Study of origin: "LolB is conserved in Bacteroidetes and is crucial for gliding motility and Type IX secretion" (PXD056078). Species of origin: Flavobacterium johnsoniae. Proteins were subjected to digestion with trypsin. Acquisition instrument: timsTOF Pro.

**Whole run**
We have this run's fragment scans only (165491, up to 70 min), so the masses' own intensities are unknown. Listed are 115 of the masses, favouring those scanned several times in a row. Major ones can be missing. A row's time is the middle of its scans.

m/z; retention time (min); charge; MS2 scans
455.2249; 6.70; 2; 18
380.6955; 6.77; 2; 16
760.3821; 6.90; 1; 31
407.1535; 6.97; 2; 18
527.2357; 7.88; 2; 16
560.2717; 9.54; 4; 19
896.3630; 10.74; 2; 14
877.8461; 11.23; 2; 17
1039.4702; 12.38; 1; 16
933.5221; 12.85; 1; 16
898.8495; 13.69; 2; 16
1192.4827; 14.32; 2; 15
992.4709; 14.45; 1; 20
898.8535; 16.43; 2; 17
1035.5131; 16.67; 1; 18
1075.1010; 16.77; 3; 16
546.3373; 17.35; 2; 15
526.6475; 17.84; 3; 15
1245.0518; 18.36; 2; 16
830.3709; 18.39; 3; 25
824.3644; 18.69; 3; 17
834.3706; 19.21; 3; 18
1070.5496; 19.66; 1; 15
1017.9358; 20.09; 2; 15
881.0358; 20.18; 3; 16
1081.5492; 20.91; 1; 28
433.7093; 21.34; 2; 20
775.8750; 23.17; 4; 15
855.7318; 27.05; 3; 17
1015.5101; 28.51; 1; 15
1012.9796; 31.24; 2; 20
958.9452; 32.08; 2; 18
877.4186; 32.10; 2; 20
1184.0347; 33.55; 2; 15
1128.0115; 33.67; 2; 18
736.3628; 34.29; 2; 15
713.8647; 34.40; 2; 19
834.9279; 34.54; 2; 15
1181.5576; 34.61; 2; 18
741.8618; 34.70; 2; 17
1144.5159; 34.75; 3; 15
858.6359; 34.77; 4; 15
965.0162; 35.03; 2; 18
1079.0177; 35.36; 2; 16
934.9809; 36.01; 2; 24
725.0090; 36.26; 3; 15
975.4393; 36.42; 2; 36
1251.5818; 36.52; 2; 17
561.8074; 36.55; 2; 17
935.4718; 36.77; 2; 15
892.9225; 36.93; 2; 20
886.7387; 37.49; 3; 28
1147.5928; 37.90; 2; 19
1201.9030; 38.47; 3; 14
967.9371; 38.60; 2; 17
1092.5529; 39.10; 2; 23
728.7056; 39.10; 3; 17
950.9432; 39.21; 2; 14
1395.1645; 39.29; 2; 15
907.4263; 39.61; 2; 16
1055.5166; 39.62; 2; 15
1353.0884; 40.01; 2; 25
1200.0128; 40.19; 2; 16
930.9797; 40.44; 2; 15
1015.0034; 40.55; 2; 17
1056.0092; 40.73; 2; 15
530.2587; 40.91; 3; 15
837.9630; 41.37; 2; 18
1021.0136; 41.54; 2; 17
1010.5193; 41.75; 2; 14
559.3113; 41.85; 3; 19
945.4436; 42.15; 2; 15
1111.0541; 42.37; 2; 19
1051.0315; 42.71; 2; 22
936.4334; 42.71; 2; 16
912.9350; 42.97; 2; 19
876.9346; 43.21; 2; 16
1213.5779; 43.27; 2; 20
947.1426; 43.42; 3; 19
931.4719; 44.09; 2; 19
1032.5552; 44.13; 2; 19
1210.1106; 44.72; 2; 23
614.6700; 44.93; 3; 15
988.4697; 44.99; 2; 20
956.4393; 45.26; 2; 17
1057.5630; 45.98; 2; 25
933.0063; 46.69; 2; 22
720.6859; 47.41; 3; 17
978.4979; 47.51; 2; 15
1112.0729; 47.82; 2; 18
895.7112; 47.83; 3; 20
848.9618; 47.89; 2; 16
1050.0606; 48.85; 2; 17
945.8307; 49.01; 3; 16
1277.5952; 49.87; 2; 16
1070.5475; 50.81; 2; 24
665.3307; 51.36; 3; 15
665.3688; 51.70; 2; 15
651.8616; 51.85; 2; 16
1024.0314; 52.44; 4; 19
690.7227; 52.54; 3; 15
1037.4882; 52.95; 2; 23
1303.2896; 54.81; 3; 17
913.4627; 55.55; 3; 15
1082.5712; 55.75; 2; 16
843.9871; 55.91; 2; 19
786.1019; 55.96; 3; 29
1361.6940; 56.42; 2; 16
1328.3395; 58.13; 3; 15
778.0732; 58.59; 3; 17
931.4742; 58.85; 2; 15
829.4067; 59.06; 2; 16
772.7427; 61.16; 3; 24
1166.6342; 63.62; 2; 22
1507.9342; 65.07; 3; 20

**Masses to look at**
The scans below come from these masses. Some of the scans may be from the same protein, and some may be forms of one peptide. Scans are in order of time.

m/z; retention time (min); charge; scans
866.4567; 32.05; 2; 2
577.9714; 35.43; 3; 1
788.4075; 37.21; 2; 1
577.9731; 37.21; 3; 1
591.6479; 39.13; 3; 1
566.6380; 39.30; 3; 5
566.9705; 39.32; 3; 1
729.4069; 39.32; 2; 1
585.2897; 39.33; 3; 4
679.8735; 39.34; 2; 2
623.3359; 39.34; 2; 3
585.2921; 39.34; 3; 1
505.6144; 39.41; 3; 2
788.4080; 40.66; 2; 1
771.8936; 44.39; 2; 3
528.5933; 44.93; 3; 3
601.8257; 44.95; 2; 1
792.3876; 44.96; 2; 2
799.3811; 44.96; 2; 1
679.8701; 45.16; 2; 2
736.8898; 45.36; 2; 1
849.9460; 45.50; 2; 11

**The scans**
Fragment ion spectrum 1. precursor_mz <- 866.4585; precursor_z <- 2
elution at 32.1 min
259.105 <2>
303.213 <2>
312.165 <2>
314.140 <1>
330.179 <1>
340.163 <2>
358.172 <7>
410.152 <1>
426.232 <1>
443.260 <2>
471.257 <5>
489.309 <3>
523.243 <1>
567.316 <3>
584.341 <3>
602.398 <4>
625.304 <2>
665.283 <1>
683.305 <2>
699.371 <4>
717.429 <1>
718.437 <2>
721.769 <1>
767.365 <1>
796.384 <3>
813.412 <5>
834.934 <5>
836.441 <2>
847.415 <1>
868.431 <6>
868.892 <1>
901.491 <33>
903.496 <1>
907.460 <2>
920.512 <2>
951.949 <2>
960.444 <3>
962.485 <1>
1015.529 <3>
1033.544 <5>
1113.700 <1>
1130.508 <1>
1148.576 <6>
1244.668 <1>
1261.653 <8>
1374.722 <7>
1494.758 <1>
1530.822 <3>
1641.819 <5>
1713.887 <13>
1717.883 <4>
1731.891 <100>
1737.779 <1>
What each peak is: {"303.213": "y2 +KR", "489.309": "y4 +SV", "602.398": "y5 +L", "717.429": "y6 +D", "1033.544": "y8 +NW[+15.9949]", "1148.576": "y9 +D", "1261.653": "y10 +L", "1374.722": "y11 +I", "1530.822": "y13 +GV", "259.105": "b3 +SNG", "358.172": "b4 +V", "471.257": "b5 +I", "584.341": "b6 +L", "699.371": "b7 +D", "813.412": "b8 +N", "1130.508": "b10 +W[+15.9949]D", "901.491": "y7-18", "1015.529": "y8-18", "340.163": "b4-18", "567.316": "b6-17", "796.384": "b8-17", "330.179": "a4", "443.260": "a5"}
Proposed sequence: SNGVILDNW[+15.9949]DLSVKR
Probability: 75%
Protein: Chemotaxis protein MotB (SAMN05444388_11065, A0A1M5SNU0), if the peptide is right

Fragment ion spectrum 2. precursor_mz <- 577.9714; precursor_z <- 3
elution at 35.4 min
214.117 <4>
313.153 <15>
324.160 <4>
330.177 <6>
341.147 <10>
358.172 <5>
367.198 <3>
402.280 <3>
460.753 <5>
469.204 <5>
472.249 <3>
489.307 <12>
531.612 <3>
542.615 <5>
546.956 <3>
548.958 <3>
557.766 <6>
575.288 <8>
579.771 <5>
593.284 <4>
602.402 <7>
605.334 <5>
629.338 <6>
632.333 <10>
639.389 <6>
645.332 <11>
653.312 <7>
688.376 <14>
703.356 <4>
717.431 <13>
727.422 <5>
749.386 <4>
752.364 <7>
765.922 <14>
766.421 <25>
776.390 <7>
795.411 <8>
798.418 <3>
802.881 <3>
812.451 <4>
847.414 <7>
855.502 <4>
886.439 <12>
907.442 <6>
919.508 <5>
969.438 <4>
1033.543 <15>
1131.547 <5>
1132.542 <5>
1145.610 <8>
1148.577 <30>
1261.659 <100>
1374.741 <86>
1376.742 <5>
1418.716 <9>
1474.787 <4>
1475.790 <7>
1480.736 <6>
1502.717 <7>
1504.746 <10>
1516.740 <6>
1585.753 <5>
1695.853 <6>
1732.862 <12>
What each peak is: {"402.280": "y3 +VKR", "489.307": "y4 +S", "602.402": "y5 +L", "717.431": "y6 +D", "919.508": "y7 +W[+15.9949]", "1033.543": "y8 +N", "1148.577": "y9 +D", "1261.659": "y10 +L", "1374.741": "y11 +I", "765.922": "y13^2+ +GV", "358.172": "b4", "1131.547": "y9-17", "341.147": "b4-17", "795.411": "b8-18", "330.177": "a4", "766.421": "y13^2+ isotope", "1132.542": "y9-17 isotope"}
Proposed sequence: SNGVILDNW[+15.9949]DLSVKR
Probability: 90%
Protein: Chemotaxis protein MotB (SAMN05444388_11065, A0A1M5SNU0)

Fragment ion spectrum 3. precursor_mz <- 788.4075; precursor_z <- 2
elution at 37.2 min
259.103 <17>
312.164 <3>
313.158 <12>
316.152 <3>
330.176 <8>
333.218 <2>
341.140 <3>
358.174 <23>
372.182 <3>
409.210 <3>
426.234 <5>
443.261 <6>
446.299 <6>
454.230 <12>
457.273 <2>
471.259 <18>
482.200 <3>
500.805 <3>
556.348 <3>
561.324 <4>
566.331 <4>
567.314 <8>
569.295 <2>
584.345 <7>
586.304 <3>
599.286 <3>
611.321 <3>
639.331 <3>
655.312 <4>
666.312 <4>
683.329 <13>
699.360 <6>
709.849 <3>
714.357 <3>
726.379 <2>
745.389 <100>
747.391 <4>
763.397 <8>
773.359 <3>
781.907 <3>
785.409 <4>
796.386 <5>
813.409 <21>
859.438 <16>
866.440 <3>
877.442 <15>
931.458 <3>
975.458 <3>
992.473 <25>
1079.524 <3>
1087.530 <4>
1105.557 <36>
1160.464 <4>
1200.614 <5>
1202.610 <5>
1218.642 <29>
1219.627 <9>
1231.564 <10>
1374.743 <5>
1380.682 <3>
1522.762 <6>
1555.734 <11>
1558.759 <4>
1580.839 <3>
Relative to scan 2, the neutral mass is about 156.09 Da lighter. Shared peaks include scan 2's b4. Shifted by that mass: scan 2's y4 to 333.218 (y3 here), y5 to 446.299 (y4 here), y8 to 877.442 (y7 here), y9 to 992.473 (y8 here), y10 to 1105.557 (y9 here).
What each peak is: {"333.218": "y3 +SVK", "446.299": "y4 +L", "561.324": "y5 +D", "763.397": "y6 +W[+15.9949]", "877.442": "y7 +N", "992.473": "y8 +D", "1105.557": "y9 +L", "1218.642": "y10 +I", "1374.743": "y12 +GV", "259.103": "b3 +SNG", "358.174": "b4 +V", "471.259": "b5 +I", "584.345": "b6 +L", "699.360": "b7 +D", "813.409": "b8 +N", "745.389": "y6-18", "859.438": "y7-18", "975.458": "y8-17", "1087.530": "y9-18", "1200.614": "y10-18", "341.140": "b4-17", "454.230": "b5-17", "566.331": "b6-18", "567.314": "b6-17", "796.386": "b8-17", "330.176": "a4", "443.261": "a5", "556.348": "a6", "316.152": "internal-DLS"}
Proposed sequence: SNGVILDNW[+15.9949]DLSVK
Probability: 90%
Protein: Chemotaxis protein MotB (SAMN05444388_11065, A0A1M5SNU0)

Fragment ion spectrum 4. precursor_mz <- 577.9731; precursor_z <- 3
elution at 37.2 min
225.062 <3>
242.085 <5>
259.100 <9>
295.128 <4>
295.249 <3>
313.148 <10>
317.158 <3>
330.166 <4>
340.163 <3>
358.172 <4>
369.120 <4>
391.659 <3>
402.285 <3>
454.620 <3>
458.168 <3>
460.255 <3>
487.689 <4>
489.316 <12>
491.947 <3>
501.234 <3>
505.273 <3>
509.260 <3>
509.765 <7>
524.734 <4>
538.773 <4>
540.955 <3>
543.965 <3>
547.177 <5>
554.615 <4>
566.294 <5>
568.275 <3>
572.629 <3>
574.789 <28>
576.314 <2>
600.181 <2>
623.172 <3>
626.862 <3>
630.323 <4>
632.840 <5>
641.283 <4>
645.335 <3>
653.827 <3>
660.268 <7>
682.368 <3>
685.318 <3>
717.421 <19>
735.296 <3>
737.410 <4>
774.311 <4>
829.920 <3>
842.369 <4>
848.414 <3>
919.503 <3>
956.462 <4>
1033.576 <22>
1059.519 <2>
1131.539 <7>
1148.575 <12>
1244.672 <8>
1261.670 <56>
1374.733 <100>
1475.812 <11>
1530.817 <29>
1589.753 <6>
Same precursor as scan 2, but 2 min later. Shared peaks include that scan's b4, y3, y4, y6, y7, y9, y10 and y11.
What each peak is: {"402.285": "y3 +VKR", "489.316": "y4 +S", "717.421": "y6 +DL", "919.503": "y7 +W[+15.9949]", "460.255": "y7^2+", "1148.575": "y9 +DN", "574.789": "y9^2+", "1261.670": "y10 +L", "1374.733": "y11 +I", "737.410": "y12^2+ +V", "1530.817": "y13 +G", "259.100": "b3 +SNG", "358.172": "b4 +V", "1131.539": "y9-17", "340.163": "b4-18", "547.177": "internal-DNW[+15.9949]D"}
Proposed sequence: SNGVILDNW[+15.9949]DLSVKR
Probability: 90%
Protein: Chemotaxis protein MotB (SAMN05444388_11065, A0A1M5SNU0)

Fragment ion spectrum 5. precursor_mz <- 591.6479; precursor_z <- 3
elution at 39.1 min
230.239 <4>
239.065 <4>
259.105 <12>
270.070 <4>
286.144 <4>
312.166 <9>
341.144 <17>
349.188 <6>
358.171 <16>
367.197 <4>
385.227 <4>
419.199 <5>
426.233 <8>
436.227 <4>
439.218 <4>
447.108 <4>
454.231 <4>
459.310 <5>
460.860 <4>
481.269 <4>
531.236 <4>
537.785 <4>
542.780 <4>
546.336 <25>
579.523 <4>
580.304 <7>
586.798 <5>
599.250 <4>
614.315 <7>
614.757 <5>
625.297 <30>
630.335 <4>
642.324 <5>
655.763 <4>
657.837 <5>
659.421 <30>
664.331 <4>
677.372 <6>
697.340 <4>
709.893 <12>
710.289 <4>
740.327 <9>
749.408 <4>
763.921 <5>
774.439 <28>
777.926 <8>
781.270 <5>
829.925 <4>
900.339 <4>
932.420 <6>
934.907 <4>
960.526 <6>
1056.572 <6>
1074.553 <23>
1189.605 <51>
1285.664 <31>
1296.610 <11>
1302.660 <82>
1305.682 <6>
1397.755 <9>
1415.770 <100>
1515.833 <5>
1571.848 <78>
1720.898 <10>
Compared with scan 4, the neutral mass is about 41.02 Da heavier. Shared peaks include that scan's b3 and b4. Shifted by that mass: that scan's y7 to 960.526, y9 to 1189.605, y11 to 1415.770, y13 to 1571.848.
What each peak is: {"459.310": "y3 +VK[+57.0215]R", "546.336": "y4 +S", "659.421": "y5 +L", "774.439": "y6 +D", "960.526": "y7 +W", "1074.553": "y8 +N", "537.785": "y8^2+", "1189.605": "y9 +D", "1302.660": "y10 +L", "1415.770": "y11 +I", "1571.848": "y13 +GV", "259.105": "b3 +SNG", "358.171": "b4 +V", "1056.572": "y8-18", "586.798": "y9-17^2+", "1285.664": "y10-17", "1397.755": "y11-18", "749.408": "y12-17^2+", "777.926": "y13-17^2+", "341.144": "b4-17", "454.231": "b5-17", "1296.610": "b12-18"}
Proposed sequence: SNGVILDNWDLSVK[+57.0215]R
Probability: 70%
Protein: Chemotaxis protein MotB (SAMN05444388_11065, A0A1M5SNU0), if the peptide is right

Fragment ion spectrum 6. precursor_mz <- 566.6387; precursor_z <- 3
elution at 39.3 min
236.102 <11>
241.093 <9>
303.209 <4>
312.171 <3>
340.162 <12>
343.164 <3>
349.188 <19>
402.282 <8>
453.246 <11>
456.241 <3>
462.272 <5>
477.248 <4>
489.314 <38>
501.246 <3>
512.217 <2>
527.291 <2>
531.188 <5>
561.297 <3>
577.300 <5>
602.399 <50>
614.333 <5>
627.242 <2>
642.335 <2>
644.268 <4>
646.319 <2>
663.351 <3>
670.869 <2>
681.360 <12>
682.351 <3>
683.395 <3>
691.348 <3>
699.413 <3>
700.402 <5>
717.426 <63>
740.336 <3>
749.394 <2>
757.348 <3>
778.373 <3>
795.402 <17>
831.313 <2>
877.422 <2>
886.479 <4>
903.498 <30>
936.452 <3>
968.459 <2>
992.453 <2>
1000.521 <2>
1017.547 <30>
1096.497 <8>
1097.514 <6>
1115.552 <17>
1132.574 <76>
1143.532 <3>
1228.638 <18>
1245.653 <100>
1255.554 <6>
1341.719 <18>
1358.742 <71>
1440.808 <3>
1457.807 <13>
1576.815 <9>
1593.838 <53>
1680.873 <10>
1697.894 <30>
Relative to scan 2, this peptide measures about 34.00 Da lighter. Recurring here: that scan's y3, y4, y5 and y6.
What each peak is: {"402.282": "y3 +VKR", "489.314": "y4 +S", "602.399": "y5 +L", "717.426": "y6 +D", "903.498": "y7 +W", "1017.547": "y8 +N", "1132.574": "y9 +D", "1245.653": "y10 +L", "1358.742": "y11 +I", "1457.807": "y12 +V", "241.093": "b3 +S[-18.0106]NG", "340.162": "b4 +V", "453.246": "b5 +I", "681.360": "b7 +LD", "795.402": "b8 +N", "1096.497": "b10 +WD", "699.413": "y6-18", "700.402": "y6-17", "886.479": "y7-17", "1000.521": "y8-17", "1115.552": "y9-17", "1228.638": "y10-17", "614.333": "y10-18^2+", "1341.719": "y11-17", "670.869": "y11-18^2+", "663.351": "b7-18", "778.373": "b8-17", "1697.894": "p", "343.164": "internal-LDN"}
Proposed sequence: S[-18.0106]NGVILDNWDLSVKR
Probability: 85%
Protein: Chemotaxis protein MotB (SAMN05444388_11065, A0A1M5SNU0)

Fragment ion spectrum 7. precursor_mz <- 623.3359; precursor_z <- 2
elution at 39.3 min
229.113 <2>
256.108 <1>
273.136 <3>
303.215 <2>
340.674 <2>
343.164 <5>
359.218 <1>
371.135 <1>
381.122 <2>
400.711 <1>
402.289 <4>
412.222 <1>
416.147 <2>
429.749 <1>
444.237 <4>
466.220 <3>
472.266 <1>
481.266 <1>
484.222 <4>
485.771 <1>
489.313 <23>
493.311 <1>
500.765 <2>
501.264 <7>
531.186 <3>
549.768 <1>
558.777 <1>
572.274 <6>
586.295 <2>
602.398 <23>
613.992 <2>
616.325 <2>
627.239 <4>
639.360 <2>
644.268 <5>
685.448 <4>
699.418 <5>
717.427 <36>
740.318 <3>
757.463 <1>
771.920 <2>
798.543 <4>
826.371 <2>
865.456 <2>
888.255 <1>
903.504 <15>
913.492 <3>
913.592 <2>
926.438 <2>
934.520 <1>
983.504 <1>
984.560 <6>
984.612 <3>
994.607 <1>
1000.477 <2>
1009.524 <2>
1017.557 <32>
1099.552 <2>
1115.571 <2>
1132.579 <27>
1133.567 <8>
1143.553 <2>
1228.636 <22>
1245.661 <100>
Relative to scan 6, the neutral mass is about 452.24 Da lighter. The peaks in common include that scan's y3, y4, y5, y6, y7, y8 and y9. Shifted by that mass: scan 6's b8 to 343.164 (b3 here), b10 to 644.268 (b5 here).
What each peak is: {"303.215": "y2 +KR", "402.289": "y3 +V", "489.313": "y4 +S", "602.398": "y5 +L", "717.427": "y6 +D", "359.218": "y6^2+", "903.504": "y7 +W", "1017.557": "y8 +N", "1132.579": "y9 +D", "343.164": "b3 +LDN", "644.268": "b5 +WD", "699.418": "y6-18", "500.765": "y8-17^2+", "627.239": "b5-17", "740.318": "b6-17", "826.371": "b7-18", "926.438": "b8-17", "1245.661": "p", "531.186": "internal-DNWD"}
Proposed sequence: LDNWDLSVKR
Probability: 99%
Protein: Chemotaxis protein MotB (SAMN05444388_11065, A0A1M5SNU0)

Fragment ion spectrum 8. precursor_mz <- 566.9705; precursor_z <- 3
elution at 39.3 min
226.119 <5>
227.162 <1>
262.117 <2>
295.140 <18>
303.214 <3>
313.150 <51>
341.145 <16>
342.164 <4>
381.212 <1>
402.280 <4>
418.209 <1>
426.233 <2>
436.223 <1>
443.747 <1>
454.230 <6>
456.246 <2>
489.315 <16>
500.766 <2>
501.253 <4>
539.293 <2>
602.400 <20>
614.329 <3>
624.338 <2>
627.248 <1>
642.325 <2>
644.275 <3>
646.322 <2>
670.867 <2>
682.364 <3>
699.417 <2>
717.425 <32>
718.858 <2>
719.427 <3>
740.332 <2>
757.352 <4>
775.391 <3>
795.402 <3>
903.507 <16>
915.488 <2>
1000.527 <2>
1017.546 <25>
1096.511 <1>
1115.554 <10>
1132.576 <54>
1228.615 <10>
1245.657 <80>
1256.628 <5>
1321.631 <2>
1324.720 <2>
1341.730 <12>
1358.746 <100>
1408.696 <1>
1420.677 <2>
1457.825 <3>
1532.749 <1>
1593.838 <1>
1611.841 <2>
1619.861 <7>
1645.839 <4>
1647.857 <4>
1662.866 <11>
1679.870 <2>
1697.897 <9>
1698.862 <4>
Compared with scan 6, the neutral mass is about 1.00 Da heavier. The peaks in common include that scan's y5, y6, y7, y8, y9, y10, y11 and y12. Moved by the same mass: that scan's b5 to 454.230.
What each peak is: {"303.214": "y2 +KR", "402.280": "y3 +V", "489.315": "y4 +S", "602.400": "y5 +L", "717.425": "y6 +D", "903.507": "y7 +W", "1017.546": "y8 +N", "1132.576": "y9 +D", "1245.657": "y10 +L", "1358.746": "y11 +I", "1457.825": "y12 +V", "1611.841": "y14 +N[-17.0265]G", "341.145": "b4", "454.230": "b5 +I", "699.417": "y6-18", "443.747": "y7-17^2+", "1000.527": "y8-17", "500.766": "y8-17^2+", "1115.554": "y9-17", "614.329": "y10-18^2+", "1341.730": "y11-17", "670.867": "y11-18^2+", "1593.838": "y14-18", "436.223": "b5-18", "313.150": "a4", "426.233": "a5", "456.246": "internal-ILDN"}
Proposed sequence: SN[-17.0265]GVILDNWDLSVKR
Probability: 70%
Protein: Chemotaxis protein MotB (SAMN05444388_11065, A0A1M5SNU0), if the peptide is right

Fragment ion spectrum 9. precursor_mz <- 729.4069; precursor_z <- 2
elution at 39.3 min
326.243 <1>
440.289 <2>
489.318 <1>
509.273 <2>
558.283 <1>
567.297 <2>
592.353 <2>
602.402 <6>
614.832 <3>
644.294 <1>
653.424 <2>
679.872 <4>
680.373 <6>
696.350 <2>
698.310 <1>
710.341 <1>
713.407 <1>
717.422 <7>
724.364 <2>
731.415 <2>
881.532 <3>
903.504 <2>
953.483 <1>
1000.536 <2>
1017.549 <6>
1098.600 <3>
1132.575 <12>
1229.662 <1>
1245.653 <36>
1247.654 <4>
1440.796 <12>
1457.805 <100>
Compared with scan 7, the neutral mass is about 212.14 Da heavier. Shared peaks include scan 7's y4, y5, y6, y7, y8 and y9.
What each peak is: {"489.318": "y4", "602.402": "y5 +L", "717.422": "y6 +D", "903.504": "y7 +W", "1017.549": "y8 +N", "509.273": "y8^2+", "1132.575": "y9 +D", "1245.653": "y10 +L", "679.872": "y11^2+ +I", "326.243": "b3 +VIL", "1000.536": "y8-17", "558.283": "y9-17^2+", "724.364": "b6-17", "1457.805": "p", "680.373": "y11^2+ isotope"}
Proposed sequence: VILDNWDLSVKR
Probability: 99%
Protein: Chemotaxis protein MotB (SAMN05444388_11065, A0A1M5SNU0)

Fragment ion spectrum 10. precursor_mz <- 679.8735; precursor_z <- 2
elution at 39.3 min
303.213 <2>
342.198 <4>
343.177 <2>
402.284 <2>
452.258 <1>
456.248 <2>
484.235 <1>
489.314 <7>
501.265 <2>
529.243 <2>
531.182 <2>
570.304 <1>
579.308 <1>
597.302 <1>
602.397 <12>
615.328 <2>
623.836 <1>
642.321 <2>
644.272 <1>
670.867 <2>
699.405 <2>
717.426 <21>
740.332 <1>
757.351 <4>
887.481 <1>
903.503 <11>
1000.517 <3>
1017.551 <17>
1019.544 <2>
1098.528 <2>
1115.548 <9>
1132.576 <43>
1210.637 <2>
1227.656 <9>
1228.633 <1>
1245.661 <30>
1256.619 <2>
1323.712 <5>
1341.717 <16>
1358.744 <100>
Compared with scan 9, this peptide measures about 99.07 Da lighter. The peaks in common include scan 9's y4, y5, y6, y7, y8, y9 and y10.
What each peak is: {"303.213": "y2 +KR", "402.284": "y3 +V", "489.314": "y4 +S", "602.397": "y5 +L", "717.426": "y6 +D", "903.503": "y7 +W", "452.258": "y7^2+", "1017.551": "y8 +N", "1132.576": "y9 +D", "1245.661": "y10 +L", "342.198": "b3 +ILD", "456.248": "b4 +N", "642.321": "b5 +W", "757.351": "b6 +D", "699.405": "y6-18", "1000.517": "y8-17", "1115.548": "y9-17", "1227.656": "y10-18", "1228.633": "y10-17", "740.332": "b6-17", "670.867": "p-18^2+", "1358.744": "p", "529.243": "internal-LDNW", "531.182": "internal-DNWD"}
Proposed sequence: ILDNWDLSVKR
Probability: 99%
Protein: Chemotaxis protein MotB (SAMN05444388_11065, A0A1M5SNU0)

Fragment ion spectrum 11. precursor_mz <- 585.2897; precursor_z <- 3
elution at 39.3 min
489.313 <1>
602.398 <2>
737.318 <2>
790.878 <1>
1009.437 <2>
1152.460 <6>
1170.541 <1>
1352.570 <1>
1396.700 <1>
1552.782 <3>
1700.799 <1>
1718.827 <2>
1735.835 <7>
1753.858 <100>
What each peak is: {"489.313": "y4", "602.398": "y5 +L", "1170.541": "y9", "1396.700": "y11 +IL", "1552.782": "y13 +GV", "737.318": "b7", "1152.460": "b10 +NWD", "1352.570": "b12 +LS", "1753.858": "p"}
Proposed sequence: SNGVILDNWDLSVKR with a calcium ion in place of two protons (+37.947 Da); the site is not settled
Probability: 40%
Protein: Chemotaxis protein MotB (SAMN05444388_11065, A0A1M5SNU0), if the peptide is right

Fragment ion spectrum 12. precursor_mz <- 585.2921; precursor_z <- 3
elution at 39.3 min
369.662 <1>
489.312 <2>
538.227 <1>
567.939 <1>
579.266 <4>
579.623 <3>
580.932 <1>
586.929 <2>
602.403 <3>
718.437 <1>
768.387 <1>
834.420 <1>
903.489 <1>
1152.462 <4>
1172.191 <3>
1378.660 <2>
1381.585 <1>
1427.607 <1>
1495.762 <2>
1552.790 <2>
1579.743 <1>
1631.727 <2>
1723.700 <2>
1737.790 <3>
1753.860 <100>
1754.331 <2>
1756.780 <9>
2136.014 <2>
What each peak is: {"489.312": "y4", "602.403": "y5 +L", "903.489": "y7 +WD", "1495.762": "y12", "1552.790": "y13 +G", "1152.462": "b10", "1579.743": "b14", "768.387": "y13-17^2+", "579.623": "p-17^3+", "1753.860": "p"}
Proposed sequence: SNGVILDNWDLSVKR with a potassium ion in place of a proton (+37.956 Da) (unlocalised)
Probability: 40%
Protein: Chemotaxis protein MotB (SAMN05444388_11065, A0A1M5SNU0), if the peptide is right

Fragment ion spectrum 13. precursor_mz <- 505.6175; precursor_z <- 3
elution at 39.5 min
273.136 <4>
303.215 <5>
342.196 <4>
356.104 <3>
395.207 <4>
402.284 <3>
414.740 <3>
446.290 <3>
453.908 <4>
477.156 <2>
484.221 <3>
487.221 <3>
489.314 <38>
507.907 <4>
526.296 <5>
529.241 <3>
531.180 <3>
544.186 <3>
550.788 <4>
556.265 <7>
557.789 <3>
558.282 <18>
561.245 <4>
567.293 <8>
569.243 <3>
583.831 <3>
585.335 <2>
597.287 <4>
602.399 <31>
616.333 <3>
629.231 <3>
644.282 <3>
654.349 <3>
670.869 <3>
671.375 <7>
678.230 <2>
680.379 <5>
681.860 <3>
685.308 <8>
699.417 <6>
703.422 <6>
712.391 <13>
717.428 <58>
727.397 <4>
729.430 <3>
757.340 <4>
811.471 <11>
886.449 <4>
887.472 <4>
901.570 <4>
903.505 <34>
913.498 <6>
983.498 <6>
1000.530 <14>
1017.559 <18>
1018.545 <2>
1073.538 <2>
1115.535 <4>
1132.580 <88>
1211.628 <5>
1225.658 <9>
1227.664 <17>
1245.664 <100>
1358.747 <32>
Relative to scan 9, this peptide measures about 57.03 Da heavier. The peaks in common include scan 9's y4, y5, y6, y7, y8, y9 and y10.
What each peak is: {"303.215": "y2 +KR", "402.284": "y3 +V", "489.314": "y4 +S", "602.399": "y5 +L", "717.428": "y6 +D", "903.505": "y7 +W", "1017.559": "y8 +N", "1132.580": "y9 +D", "1245.664": "y10 +L", "1358.747": "y11 +I", "670.869": "b12^2+", "699.417": "y6-18", "1000.530": "y8-17", "557.789": "y9-18^2+", "558.282": "y9-17^2+", "529.241": "internal-LDNW"}
Proposed sequence: GVILDNWDLSVKR
Probability: 99%
Protein: Chemotaxis protein MotB (SAMN05444388_11065, A0A1M5SNU0)

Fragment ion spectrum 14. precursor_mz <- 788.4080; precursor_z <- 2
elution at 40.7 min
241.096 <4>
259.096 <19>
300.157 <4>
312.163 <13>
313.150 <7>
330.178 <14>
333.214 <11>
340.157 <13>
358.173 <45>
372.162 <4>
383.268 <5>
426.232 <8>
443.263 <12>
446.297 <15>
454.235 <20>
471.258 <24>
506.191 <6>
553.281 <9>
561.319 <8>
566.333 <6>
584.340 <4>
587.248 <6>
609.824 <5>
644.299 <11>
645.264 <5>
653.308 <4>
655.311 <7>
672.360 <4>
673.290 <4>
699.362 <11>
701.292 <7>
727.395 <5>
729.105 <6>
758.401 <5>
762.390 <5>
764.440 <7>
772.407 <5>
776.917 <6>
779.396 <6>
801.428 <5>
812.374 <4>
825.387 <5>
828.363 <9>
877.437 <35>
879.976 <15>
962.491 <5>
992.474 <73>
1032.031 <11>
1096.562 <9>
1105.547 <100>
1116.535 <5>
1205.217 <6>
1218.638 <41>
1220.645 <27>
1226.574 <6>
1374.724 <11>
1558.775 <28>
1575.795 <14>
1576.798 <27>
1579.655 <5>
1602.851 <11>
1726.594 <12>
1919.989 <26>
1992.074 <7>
Same precursor as scan 3, but 3 min later. Shared peaks include that scan's y3, y4, y5, y7, y8, y9, y10 and y12.
What each peak is: {"333.214": "y3 +SVK", "446.297": "y4 +L", "561.319": "y5 +D", "877.437": "y7 +NW[+15.9949]", "992.474": "y8 +D", "1105.547": "y9 +L", "553.281": "y9^2+", "1218.638": "y10 +I", "609.824": "y10^2+", "1374.724": "y12 +GV", "358.173": "b4", "471.258": "b5 +I", "584.340": "b6 +L", "699.362": "b7 +D", "241.096": "b3-18", "340.157": "b4-18", "454.235": "b5-17", "566.333": "b6-18", "1226.574": "b11-17", "330.178": "a4", "443.263": "a5", "779.396": "p-18^2+", "1575.795": "p", "383.268": "internal-GVIL"}
Proposed sequence: SNGVILDNW[+15.9949]DLSVK
Probability: 70%
Protein: Chemotaxis protein MotB (SAMN05444388_11065, A0A1M5SNU0), if the peptide is right

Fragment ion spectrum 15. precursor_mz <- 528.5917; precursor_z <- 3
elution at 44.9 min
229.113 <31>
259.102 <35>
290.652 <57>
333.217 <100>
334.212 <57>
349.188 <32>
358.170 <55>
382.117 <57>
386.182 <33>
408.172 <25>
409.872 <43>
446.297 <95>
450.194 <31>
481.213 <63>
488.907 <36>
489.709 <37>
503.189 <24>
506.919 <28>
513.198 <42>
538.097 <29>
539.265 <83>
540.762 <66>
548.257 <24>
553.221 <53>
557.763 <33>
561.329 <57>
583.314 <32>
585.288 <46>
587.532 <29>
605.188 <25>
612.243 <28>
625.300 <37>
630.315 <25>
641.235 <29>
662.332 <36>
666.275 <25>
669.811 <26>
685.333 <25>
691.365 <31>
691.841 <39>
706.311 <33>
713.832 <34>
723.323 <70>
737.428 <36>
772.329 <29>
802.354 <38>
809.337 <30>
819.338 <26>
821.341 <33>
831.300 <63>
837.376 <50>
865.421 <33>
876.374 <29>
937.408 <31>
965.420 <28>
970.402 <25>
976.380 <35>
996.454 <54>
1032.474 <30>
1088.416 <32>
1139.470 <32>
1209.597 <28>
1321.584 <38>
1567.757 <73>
Relative to scan 3, this peptide measures about 7.95 Da heavier. Shared peaks include scan 3's b3, b4, y3, y4 and y5.
What each peak is: {"333.217": "y3 +SVK", "446.297": "y4 +L", "561.329": "y5 +D", "691.841": "y12^2+", "259.102": "b3 +SNG", "358.170": "b4 +V", "723.323": "b7 +ILD[+23.9581]", "837.376": "b8 +N", "548.257": "y9-18^2+", "1209.597": "y10-17", "706.311": "b7-17", "1321.584": "b12-17"}
Proposed sequence: SNGVILDNWDLSVK + an aluminium ion in place of three protons (+23.958 Da) (site open)
Probability: 90%
Protein: Chemotaxis protein MotB (SAMN05444388_11065, A0A1M5SNU0)

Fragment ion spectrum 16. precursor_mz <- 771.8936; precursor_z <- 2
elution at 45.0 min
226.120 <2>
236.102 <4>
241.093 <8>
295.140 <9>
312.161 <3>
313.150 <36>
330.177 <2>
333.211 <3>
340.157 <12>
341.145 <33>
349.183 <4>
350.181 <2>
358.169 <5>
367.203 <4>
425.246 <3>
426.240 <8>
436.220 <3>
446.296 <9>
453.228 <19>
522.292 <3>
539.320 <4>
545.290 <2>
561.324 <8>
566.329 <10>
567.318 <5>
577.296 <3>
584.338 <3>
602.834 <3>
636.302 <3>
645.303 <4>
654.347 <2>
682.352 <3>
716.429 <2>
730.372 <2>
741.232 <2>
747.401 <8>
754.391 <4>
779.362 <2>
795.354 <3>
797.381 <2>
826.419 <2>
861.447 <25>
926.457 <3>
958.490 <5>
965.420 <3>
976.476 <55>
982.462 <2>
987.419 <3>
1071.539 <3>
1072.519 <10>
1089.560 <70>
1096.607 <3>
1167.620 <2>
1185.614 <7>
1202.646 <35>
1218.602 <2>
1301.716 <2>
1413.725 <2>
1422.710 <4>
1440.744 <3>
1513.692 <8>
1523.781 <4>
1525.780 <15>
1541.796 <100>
Against scan 3, the neutral mass is about 33.03 Da lighter. Recurring here: scan 3's y3, y4 and y5.
What each peak is: {"333.211": "y3 +SVK", "446.296": "y4 +L", "561.324": "y5 +D", "747.401": "y6 +W", "861.447": "y7 +N", "976.476": "y8 +D", "1089.560": "y9 +L", "545.290": "y9^2+", "1202.646": "y10 +I", "1301.716": "y11 +V", "341.145": "b4", "567.318": "b6 +IL", "682.352": "b7 +D", "982.462": "b9 +NW", "730.372": "y6-17", "1071.539": "y9-18", "1072.519": "y9-17", "1185.614": "y10-17", "436.220": "b5-18", "779.362": "b8-17", "965.420": "b9-17", "313.150": "a4", "539.320": "a6", "654.347": "a7"}
Proposed sequence: SN[-17.0265]GVILDNWDLSVK
Probability: 70%
Protein: Chemotaxis protein MotB (SAMN05444388_11065, A0A1M5SNU0), if the peptide is right

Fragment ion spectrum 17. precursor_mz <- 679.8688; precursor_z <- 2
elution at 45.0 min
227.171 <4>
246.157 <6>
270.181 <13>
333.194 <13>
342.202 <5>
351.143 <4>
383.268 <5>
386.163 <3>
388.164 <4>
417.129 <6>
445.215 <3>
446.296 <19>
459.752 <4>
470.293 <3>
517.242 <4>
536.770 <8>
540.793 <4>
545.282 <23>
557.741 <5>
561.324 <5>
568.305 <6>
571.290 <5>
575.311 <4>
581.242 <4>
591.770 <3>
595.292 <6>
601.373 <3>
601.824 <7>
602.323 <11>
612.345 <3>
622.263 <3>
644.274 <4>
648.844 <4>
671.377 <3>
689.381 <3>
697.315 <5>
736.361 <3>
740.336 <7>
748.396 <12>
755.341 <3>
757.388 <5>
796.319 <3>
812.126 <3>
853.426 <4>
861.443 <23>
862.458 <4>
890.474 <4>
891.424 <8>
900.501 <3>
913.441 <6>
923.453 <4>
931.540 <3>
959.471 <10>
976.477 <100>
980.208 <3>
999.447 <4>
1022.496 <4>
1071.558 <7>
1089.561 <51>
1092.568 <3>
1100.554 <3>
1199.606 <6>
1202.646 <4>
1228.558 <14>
Against scan 13, this peptide measures about 156.11 Da lighter. Shifted by that mass: scan 13's y5 to 446.296 (y4 here), y6 to 561.324 (y5 here), y8 to 861.443 (y7 here), y9 to 976.477 (y8 here), y10 to 1089.561 (y9 here).
What each peak is: {"446.296": "y4", "561.324": "y5 +D", "861.443": "y7 +NW", "976.477": "y8 +D", "1089.561": "y9 +L", "545.282": "y9^2+", "1202.646": "y10 +I", "601.824": "y10^2+", "270.181": "b3 +GVI", "383.268": "b4 +L", "612.345": "b6 +DN", "913.441": "b8 +WD", "1071.558": "y9-18", "536.770": "y9-17^2+", "342.202": "internal-ILD"}
Proposed sequence: GVILDNWDLSVK
Probability: 99%
Protein: Chemotaxis protein MotB (SAMN05444388_11065, A0A1M5SNU0)

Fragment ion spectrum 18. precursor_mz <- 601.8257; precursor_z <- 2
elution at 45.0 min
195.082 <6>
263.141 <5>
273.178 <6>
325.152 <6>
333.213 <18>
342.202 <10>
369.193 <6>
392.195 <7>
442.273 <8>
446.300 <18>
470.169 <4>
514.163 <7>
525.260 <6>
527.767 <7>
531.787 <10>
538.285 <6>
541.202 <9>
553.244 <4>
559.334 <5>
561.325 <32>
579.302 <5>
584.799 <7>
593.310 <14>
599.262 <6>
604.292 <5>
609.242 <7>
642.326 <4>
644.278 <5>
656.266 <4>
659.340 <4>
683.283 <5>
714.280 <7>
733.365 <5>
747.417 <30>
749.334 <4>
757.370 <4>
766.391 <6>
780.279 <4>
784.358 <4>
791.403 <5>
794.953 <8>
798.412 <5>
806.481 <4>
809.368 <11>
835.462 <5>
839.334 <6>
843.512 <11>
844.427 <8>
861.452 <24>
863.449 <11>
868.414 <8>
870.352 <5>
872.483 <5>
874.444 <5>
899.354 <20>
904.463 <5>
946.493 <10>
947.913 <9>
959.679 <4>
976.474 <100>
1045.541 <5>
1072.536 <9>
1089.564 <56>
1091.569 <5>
Compared with scan 17, the neutral mass is about 156.09 Da lighter. Shared peaks include that scan's y4, y5, y7, y8 and y9.
What each peak is: {"333.213": "y3 +SVK", "446.300": "y4 +L", "561.325": "y5 +D", "747.417": "y6 +W", "861.452": "y7 +N", "976.474": "y8 +D", "1089.564": "y9 +L", "342.202": "b3 +ILD", "642.326": "b5 +NW", "844.427": "y7-17", "1072.536": "y9-17", "593.310": "p-17^2+"}
Proposed sequence: ILDNWDLSVK
Probability: 99%
Protein: Chemotaxis protein MotB (SAMN05444388_11065, A0A1M5SNU0)

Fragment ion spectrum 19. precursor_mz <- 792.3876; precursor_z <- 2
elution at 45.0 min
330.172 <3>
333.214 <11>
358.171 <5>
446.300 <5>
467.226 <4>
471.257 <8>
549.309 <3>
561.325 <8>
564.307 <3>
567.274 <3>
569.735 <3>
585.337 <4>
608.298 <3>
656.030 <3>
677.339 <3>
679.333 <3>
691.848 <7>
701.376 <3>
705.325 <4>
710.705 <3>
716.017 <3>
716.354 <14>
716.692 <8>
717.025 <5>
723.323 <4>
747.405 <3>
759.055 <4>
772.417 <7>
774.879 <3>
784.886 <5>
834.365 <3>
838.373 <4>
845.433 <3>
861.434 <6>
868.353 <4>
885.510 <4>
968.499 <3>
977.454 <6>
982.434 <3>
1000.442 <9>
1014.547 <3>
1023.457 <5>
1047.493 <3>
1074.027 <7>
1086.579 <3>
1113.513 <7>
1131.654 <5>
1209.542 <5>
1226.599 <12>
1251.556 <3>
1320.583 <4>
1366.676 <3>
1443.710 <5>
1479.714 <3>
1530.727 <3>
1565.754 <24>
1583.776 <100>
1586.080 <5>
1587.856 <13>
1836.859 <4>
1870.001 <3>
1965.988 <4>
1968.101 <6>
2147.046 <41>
The same neutral mass as scan 15, in a different charge state and at about the same time. The peaks in common include that scan's b4, b7, y3, y4, y5 and y12^2+.
What each peak is: {"333.214": "y3 +SVK", "446.300": "y4 +L", "561.325": "y5 +D", "747.405": "y6 +W", "861.434": "y7 +N", "1000.442": "y8 +D[+23.9581]", "1113.513": "y9 +L", "1226.599": "y10 +I", "691.848": "y12^2+ +GV", "358.171": "b4", "471.257": "b5 +I", "723.323": "b7 +LD[+23.9581]", "1023.457": "b9 +NW", "1251.556": "b11 +DL", "982.434": "y8-18", "1479.714": "y13-17", "705.325": "b7-18", "1320.583": "b12-18"}
Proposed sequence: SNGVILDNWDLSVK, carrying an aluminium ion in place of three protons (+23.958 Da) at an undetermined site
Probability: 90%
Protein: Chemotaxis protein MotB (SAMN05444388_11065, A0A1M5SNU0)

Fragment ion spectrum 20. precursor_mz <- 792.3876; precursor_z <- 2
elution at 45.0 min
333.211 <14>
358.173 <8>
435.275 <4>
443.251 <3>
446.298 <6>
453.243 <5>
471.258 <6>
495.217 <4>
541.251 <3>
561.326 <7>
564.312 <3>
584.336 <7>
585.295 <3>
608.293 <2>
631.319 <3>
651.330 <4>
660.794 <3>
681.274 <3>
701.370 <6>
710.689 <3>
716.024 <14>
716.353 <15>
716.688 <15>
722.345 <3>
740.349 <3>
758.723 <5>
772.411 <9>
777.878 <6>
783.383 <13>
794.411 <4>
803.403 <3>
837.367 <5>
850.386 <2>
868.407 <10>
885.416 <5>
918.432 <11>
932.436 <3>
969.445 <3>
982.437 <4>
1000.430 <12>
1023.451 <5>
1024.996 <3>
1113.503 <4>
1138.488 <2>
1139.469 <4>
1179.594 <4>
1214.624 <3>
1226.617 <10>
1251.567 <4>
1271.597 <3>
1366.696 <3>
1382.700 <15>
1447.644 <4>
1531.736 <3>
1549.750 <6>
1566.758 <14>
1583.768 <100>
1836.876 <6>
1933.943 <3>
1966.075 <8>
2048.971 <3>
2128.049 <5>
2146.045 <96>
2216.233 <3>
The same precursor as scan 19 and at about the same time. Recurring here: that scan's b9, b11, y3, y4, y5, y8, y9 and y10.
What each peak is: {"333.211": "y3 +SVK", "446.298": "y4 +L", "561.326": "y5 +D", "1000.430": "y8 +D[+23.9581]NW", "1113.503": "y9 +L", "1226.617": "y10 +I", "1382.700": "y12 +GV", "358.173": "b4", "471.258": "b5 +I", "584.336": "b6 +L", "837.367": "b8 +D[+23.9581]N", "1023.451": "b9 +W", "1138.488": "b10 +D", "1251.567": "b11 +L", "982.437": "y8-18", "740.349": "y13-17^2+", "453.243": "b5-18", "783.383": "p-18^2+", "1583.768": "p"}
Proposed sequence: SNGVILDNWDLSVK, carrying an aluminium ion in place of three protons (+23.958 Da) at an undetermined site
Probability: 90%
Protein: Chemotaxis protein MotB (SAMN05444388_11065, A0A1M5SNU0)

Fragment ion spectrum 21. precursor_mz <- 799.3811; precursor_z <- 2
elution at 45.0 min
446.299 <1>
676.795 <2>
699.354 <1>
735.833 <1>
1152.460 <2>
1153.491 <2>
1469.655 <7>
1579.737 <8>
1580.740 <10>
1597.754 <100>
What each peak is: {"446.299": "y4", "1152.460": "b10", "1597.754": "p"}
Proposed sequence: SNGVILDNWDLSVK + a calcium ion in place of two protons (+37.947 Da) (site open)
Probability: 40%
Protein: Chemotaxis protein MotB (SAMN05444388_11065, A0A1M5SNU0), if the peptide is right

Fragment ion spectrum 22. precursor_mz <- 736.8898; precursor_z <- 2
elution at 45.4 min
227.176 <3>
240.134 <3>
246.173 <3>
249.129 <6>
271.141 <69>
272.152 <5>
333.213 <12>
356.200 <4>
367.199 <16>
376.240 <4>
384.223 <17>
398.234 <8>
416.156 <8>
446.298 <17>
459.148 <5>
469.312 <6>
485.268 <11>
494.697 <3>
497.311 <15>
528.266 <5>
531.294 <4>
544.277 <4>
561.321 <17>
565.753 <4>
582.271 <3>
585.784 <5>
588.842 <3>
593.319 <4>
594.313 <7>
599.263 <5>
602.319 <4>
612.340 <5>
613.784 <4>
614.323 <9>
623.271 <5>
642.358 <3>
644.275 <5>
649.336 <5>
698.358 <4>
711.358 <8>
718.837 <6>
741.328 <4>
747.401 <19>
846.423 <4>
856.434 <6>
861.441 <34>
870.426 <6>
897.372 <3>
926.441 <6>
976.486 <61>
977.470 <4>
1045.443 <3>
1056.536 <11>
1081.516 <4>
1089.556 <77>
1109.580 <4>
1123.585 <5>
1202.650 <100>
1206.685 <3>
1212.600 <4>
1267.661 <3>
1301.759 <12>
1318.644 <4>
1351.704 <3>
Relative to scan 17, the neutral mass is about 114.04 Da heavier. Shared peaks include that scan's y4, y5, y7, y8, y9 and y10. Moved by the same mass: that scan's b3 to 384.223 (b4 here), b4 to 497.311 (b5 here).
What each peak is: {"333.213": "y3 +SVK", "446.298": "y4 +L", "561.321": "y5 +D", "747.401": "y6 +W", "861.441": "y7 +N", "976.486": "y8 +D", "1089.556": "y9 +L", "1202.650": "y10 +I", "271.141": "b3 +NGV", "384.223": "b4 +I", "497.311": "b5 +L", "612.340": "b6 +D", "593.319": "y10-17^2+", "642.358": "y11-18^2+", "367.199": "b4-17", "594.313": "b6-18", "469.312": "a5", "227.176": "internal-IL", "416.156": "internal-DNW"}
Proposed sequence: NGVILDNWDLSVK
Probability: 99%
Protein: Chemotaxis protein MotB (SAMN05444388_11065, A0A1M5SNU0)

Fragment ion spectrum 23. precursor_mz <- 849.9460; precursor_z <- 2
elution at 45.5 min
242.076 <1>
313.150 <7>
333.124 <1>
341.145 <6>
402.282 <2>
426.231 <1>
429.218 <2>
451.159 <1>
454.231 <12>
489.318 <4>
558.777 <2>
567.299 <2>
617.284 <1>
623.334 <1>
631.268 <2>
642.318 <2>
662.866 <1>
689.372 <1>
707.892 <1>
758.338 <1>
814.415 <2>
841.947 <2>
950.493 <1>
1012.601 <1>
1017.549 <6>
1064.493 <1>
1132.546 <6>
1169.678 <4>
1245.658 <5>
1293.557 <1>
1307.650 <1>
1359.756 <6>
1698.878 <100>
What each peak is: {"402.282": "y3 +VKR", "489.318": "y4 +S", "1017.549": "y8", "1245.658": "y10 +LD", "623.334": "y10^2+", "242.076": "b3 +SN[-17.0265]G", "341.145": "b4 +V", "454.231": "b5 +I", "313.150": "a4", "1698.878": "p"}
Proposed sequence: SN[-17.0265]GVILDNWDLSVKR
Probability: 40%
Protein: Chemotaxis protein MotB (SAMN05444388_11065, A0A1M5SNU0), if the peptide is right

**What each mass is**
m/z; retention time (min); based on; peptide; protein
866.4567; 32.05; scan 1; SNGVILDNW[+15.9949]DLSVKR (uncertain); Chemotaxis protein MotB (A0A1M5SNU0), if the peptide is right
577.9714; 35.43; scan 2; SNGVILDNW[+15.9949]DLSVKR; Chemotaxis protein MotB (A0A1M5SNU0)
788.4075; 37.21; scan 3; SNGVILDNW[+15.9949]DLSVK; Chemotaxis protein MotB (A0A1M5SNU0)
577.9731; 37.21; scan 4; SNGVILDNW[+15.9949]DLSVKR; Chemotaxis protein MotB (A0A1M5SNU0)
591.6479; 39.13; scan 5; SNGVILDNWDLSVK[+57.0215]R (uncertain); Chemotaxis protein MotB (A0A1M5SNU0), if the peptide is right
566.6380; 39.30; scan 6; S[-18.0106]NGVILDNWDLSVKR; Chemotaxis protein MotB (A0A1M5SNU0)
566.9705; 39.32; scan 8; SN[-17.0265]GVILDNWDLSVKR (uncertain); Chemotaxis protein MotB (A0A1M5SNU0), if the peptide is right
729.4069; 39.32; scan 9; VILDNWDLSVKR; Chemotaxis protein MotB (A0A1M5SNU0)
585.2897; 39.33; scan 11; SNGVILDNWDLSVKR with a calcium ion in place of two protons (+37.947 Da) (unlocalised) (only a guess); Chemotaxis protein MotB (A0A1M5SNU0), if the peptide is right
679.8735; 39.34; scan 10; ILDNWDLSVKR; Chemotaxis protein MotB (A0A1M5SNU0)
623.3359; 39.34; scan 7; LDNWDLSVKR; Chemotaxis protein MotB (A0A1M5SNU0)
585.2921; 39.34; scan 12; SNGVILDNWDLSVKR, carrying a potassium ion in place of a proton (+37.956 Da) at an undetermined site (only a guess); Chemotaxis protein MotB (A0A1M5SNU0), if the peptide is right
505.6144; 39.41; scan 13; GVILDNWDLSVKR; Chemotaxis protein MotB (A0A1M5SNU0)
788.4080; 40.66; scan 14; SNGVILDNW[+15.9949]DLSVK (uncertain); Chemotaxis protein MotB (A0A1M5SNU0), if the peptide is right
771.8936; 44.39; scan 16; SN[-17.0265]GVILDNWDLSVK (uncertain); Chemotaxis protein MotB (A0A1M5SNU0), if the peptide is right
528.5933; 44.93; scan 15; SNGVILDNWDLSVK, carrying an aluminium ion in place of three protons (+23.958 Da) at an undetermined site; Chemotaxis protein MotB (A0A1M5SNU0)
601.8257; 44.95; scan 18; ILDNWDLSVK; Chemotaxis protein MotB (A0A1M5SNU0)
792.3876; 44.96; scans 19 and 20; SNGVILDNWDLSVK + an aluminium ion in place of three protons (+23.958 Da) (site open); Chemotaxis protein MotB (A0A1M5SNU0)
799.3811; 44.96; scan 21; SNGVILDNWDLSVK, carrying a calcium ion in place of two protons (+37.947 Da) at an undetermined site (only a guess); Chemotaxis protein MotB (A0A1M5SNU0), if the peptide is right
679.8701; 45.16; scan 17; GVILDNWDLSVK; Chemotaxis protein MotB (A0A1M5SNU0)
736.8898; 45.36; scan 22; NGVILDNWDLSVK; Chemotaxis protein MotB (A0A1M5SNU0)
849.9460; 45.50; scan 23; SN[-17.0265]GVILDNWDLSVKR (only a guess); Chemotaxis protein MotB (A0A1M5SNU0), if the peptide is right

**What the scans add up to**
- Scans 2, 3, 4, 6, 7, 9, 10, 13, 15, 17, 18, 19, 20 and 22: 9 peptides of Chemotaxis protein MotB (SAMN05444388_11065, A0A1M5SNU0). These scans cover residues 194-208 of its 277 residues. Scans 1, 5, 8, 11, 12, 14, 16, 21 and 23 may belong here too.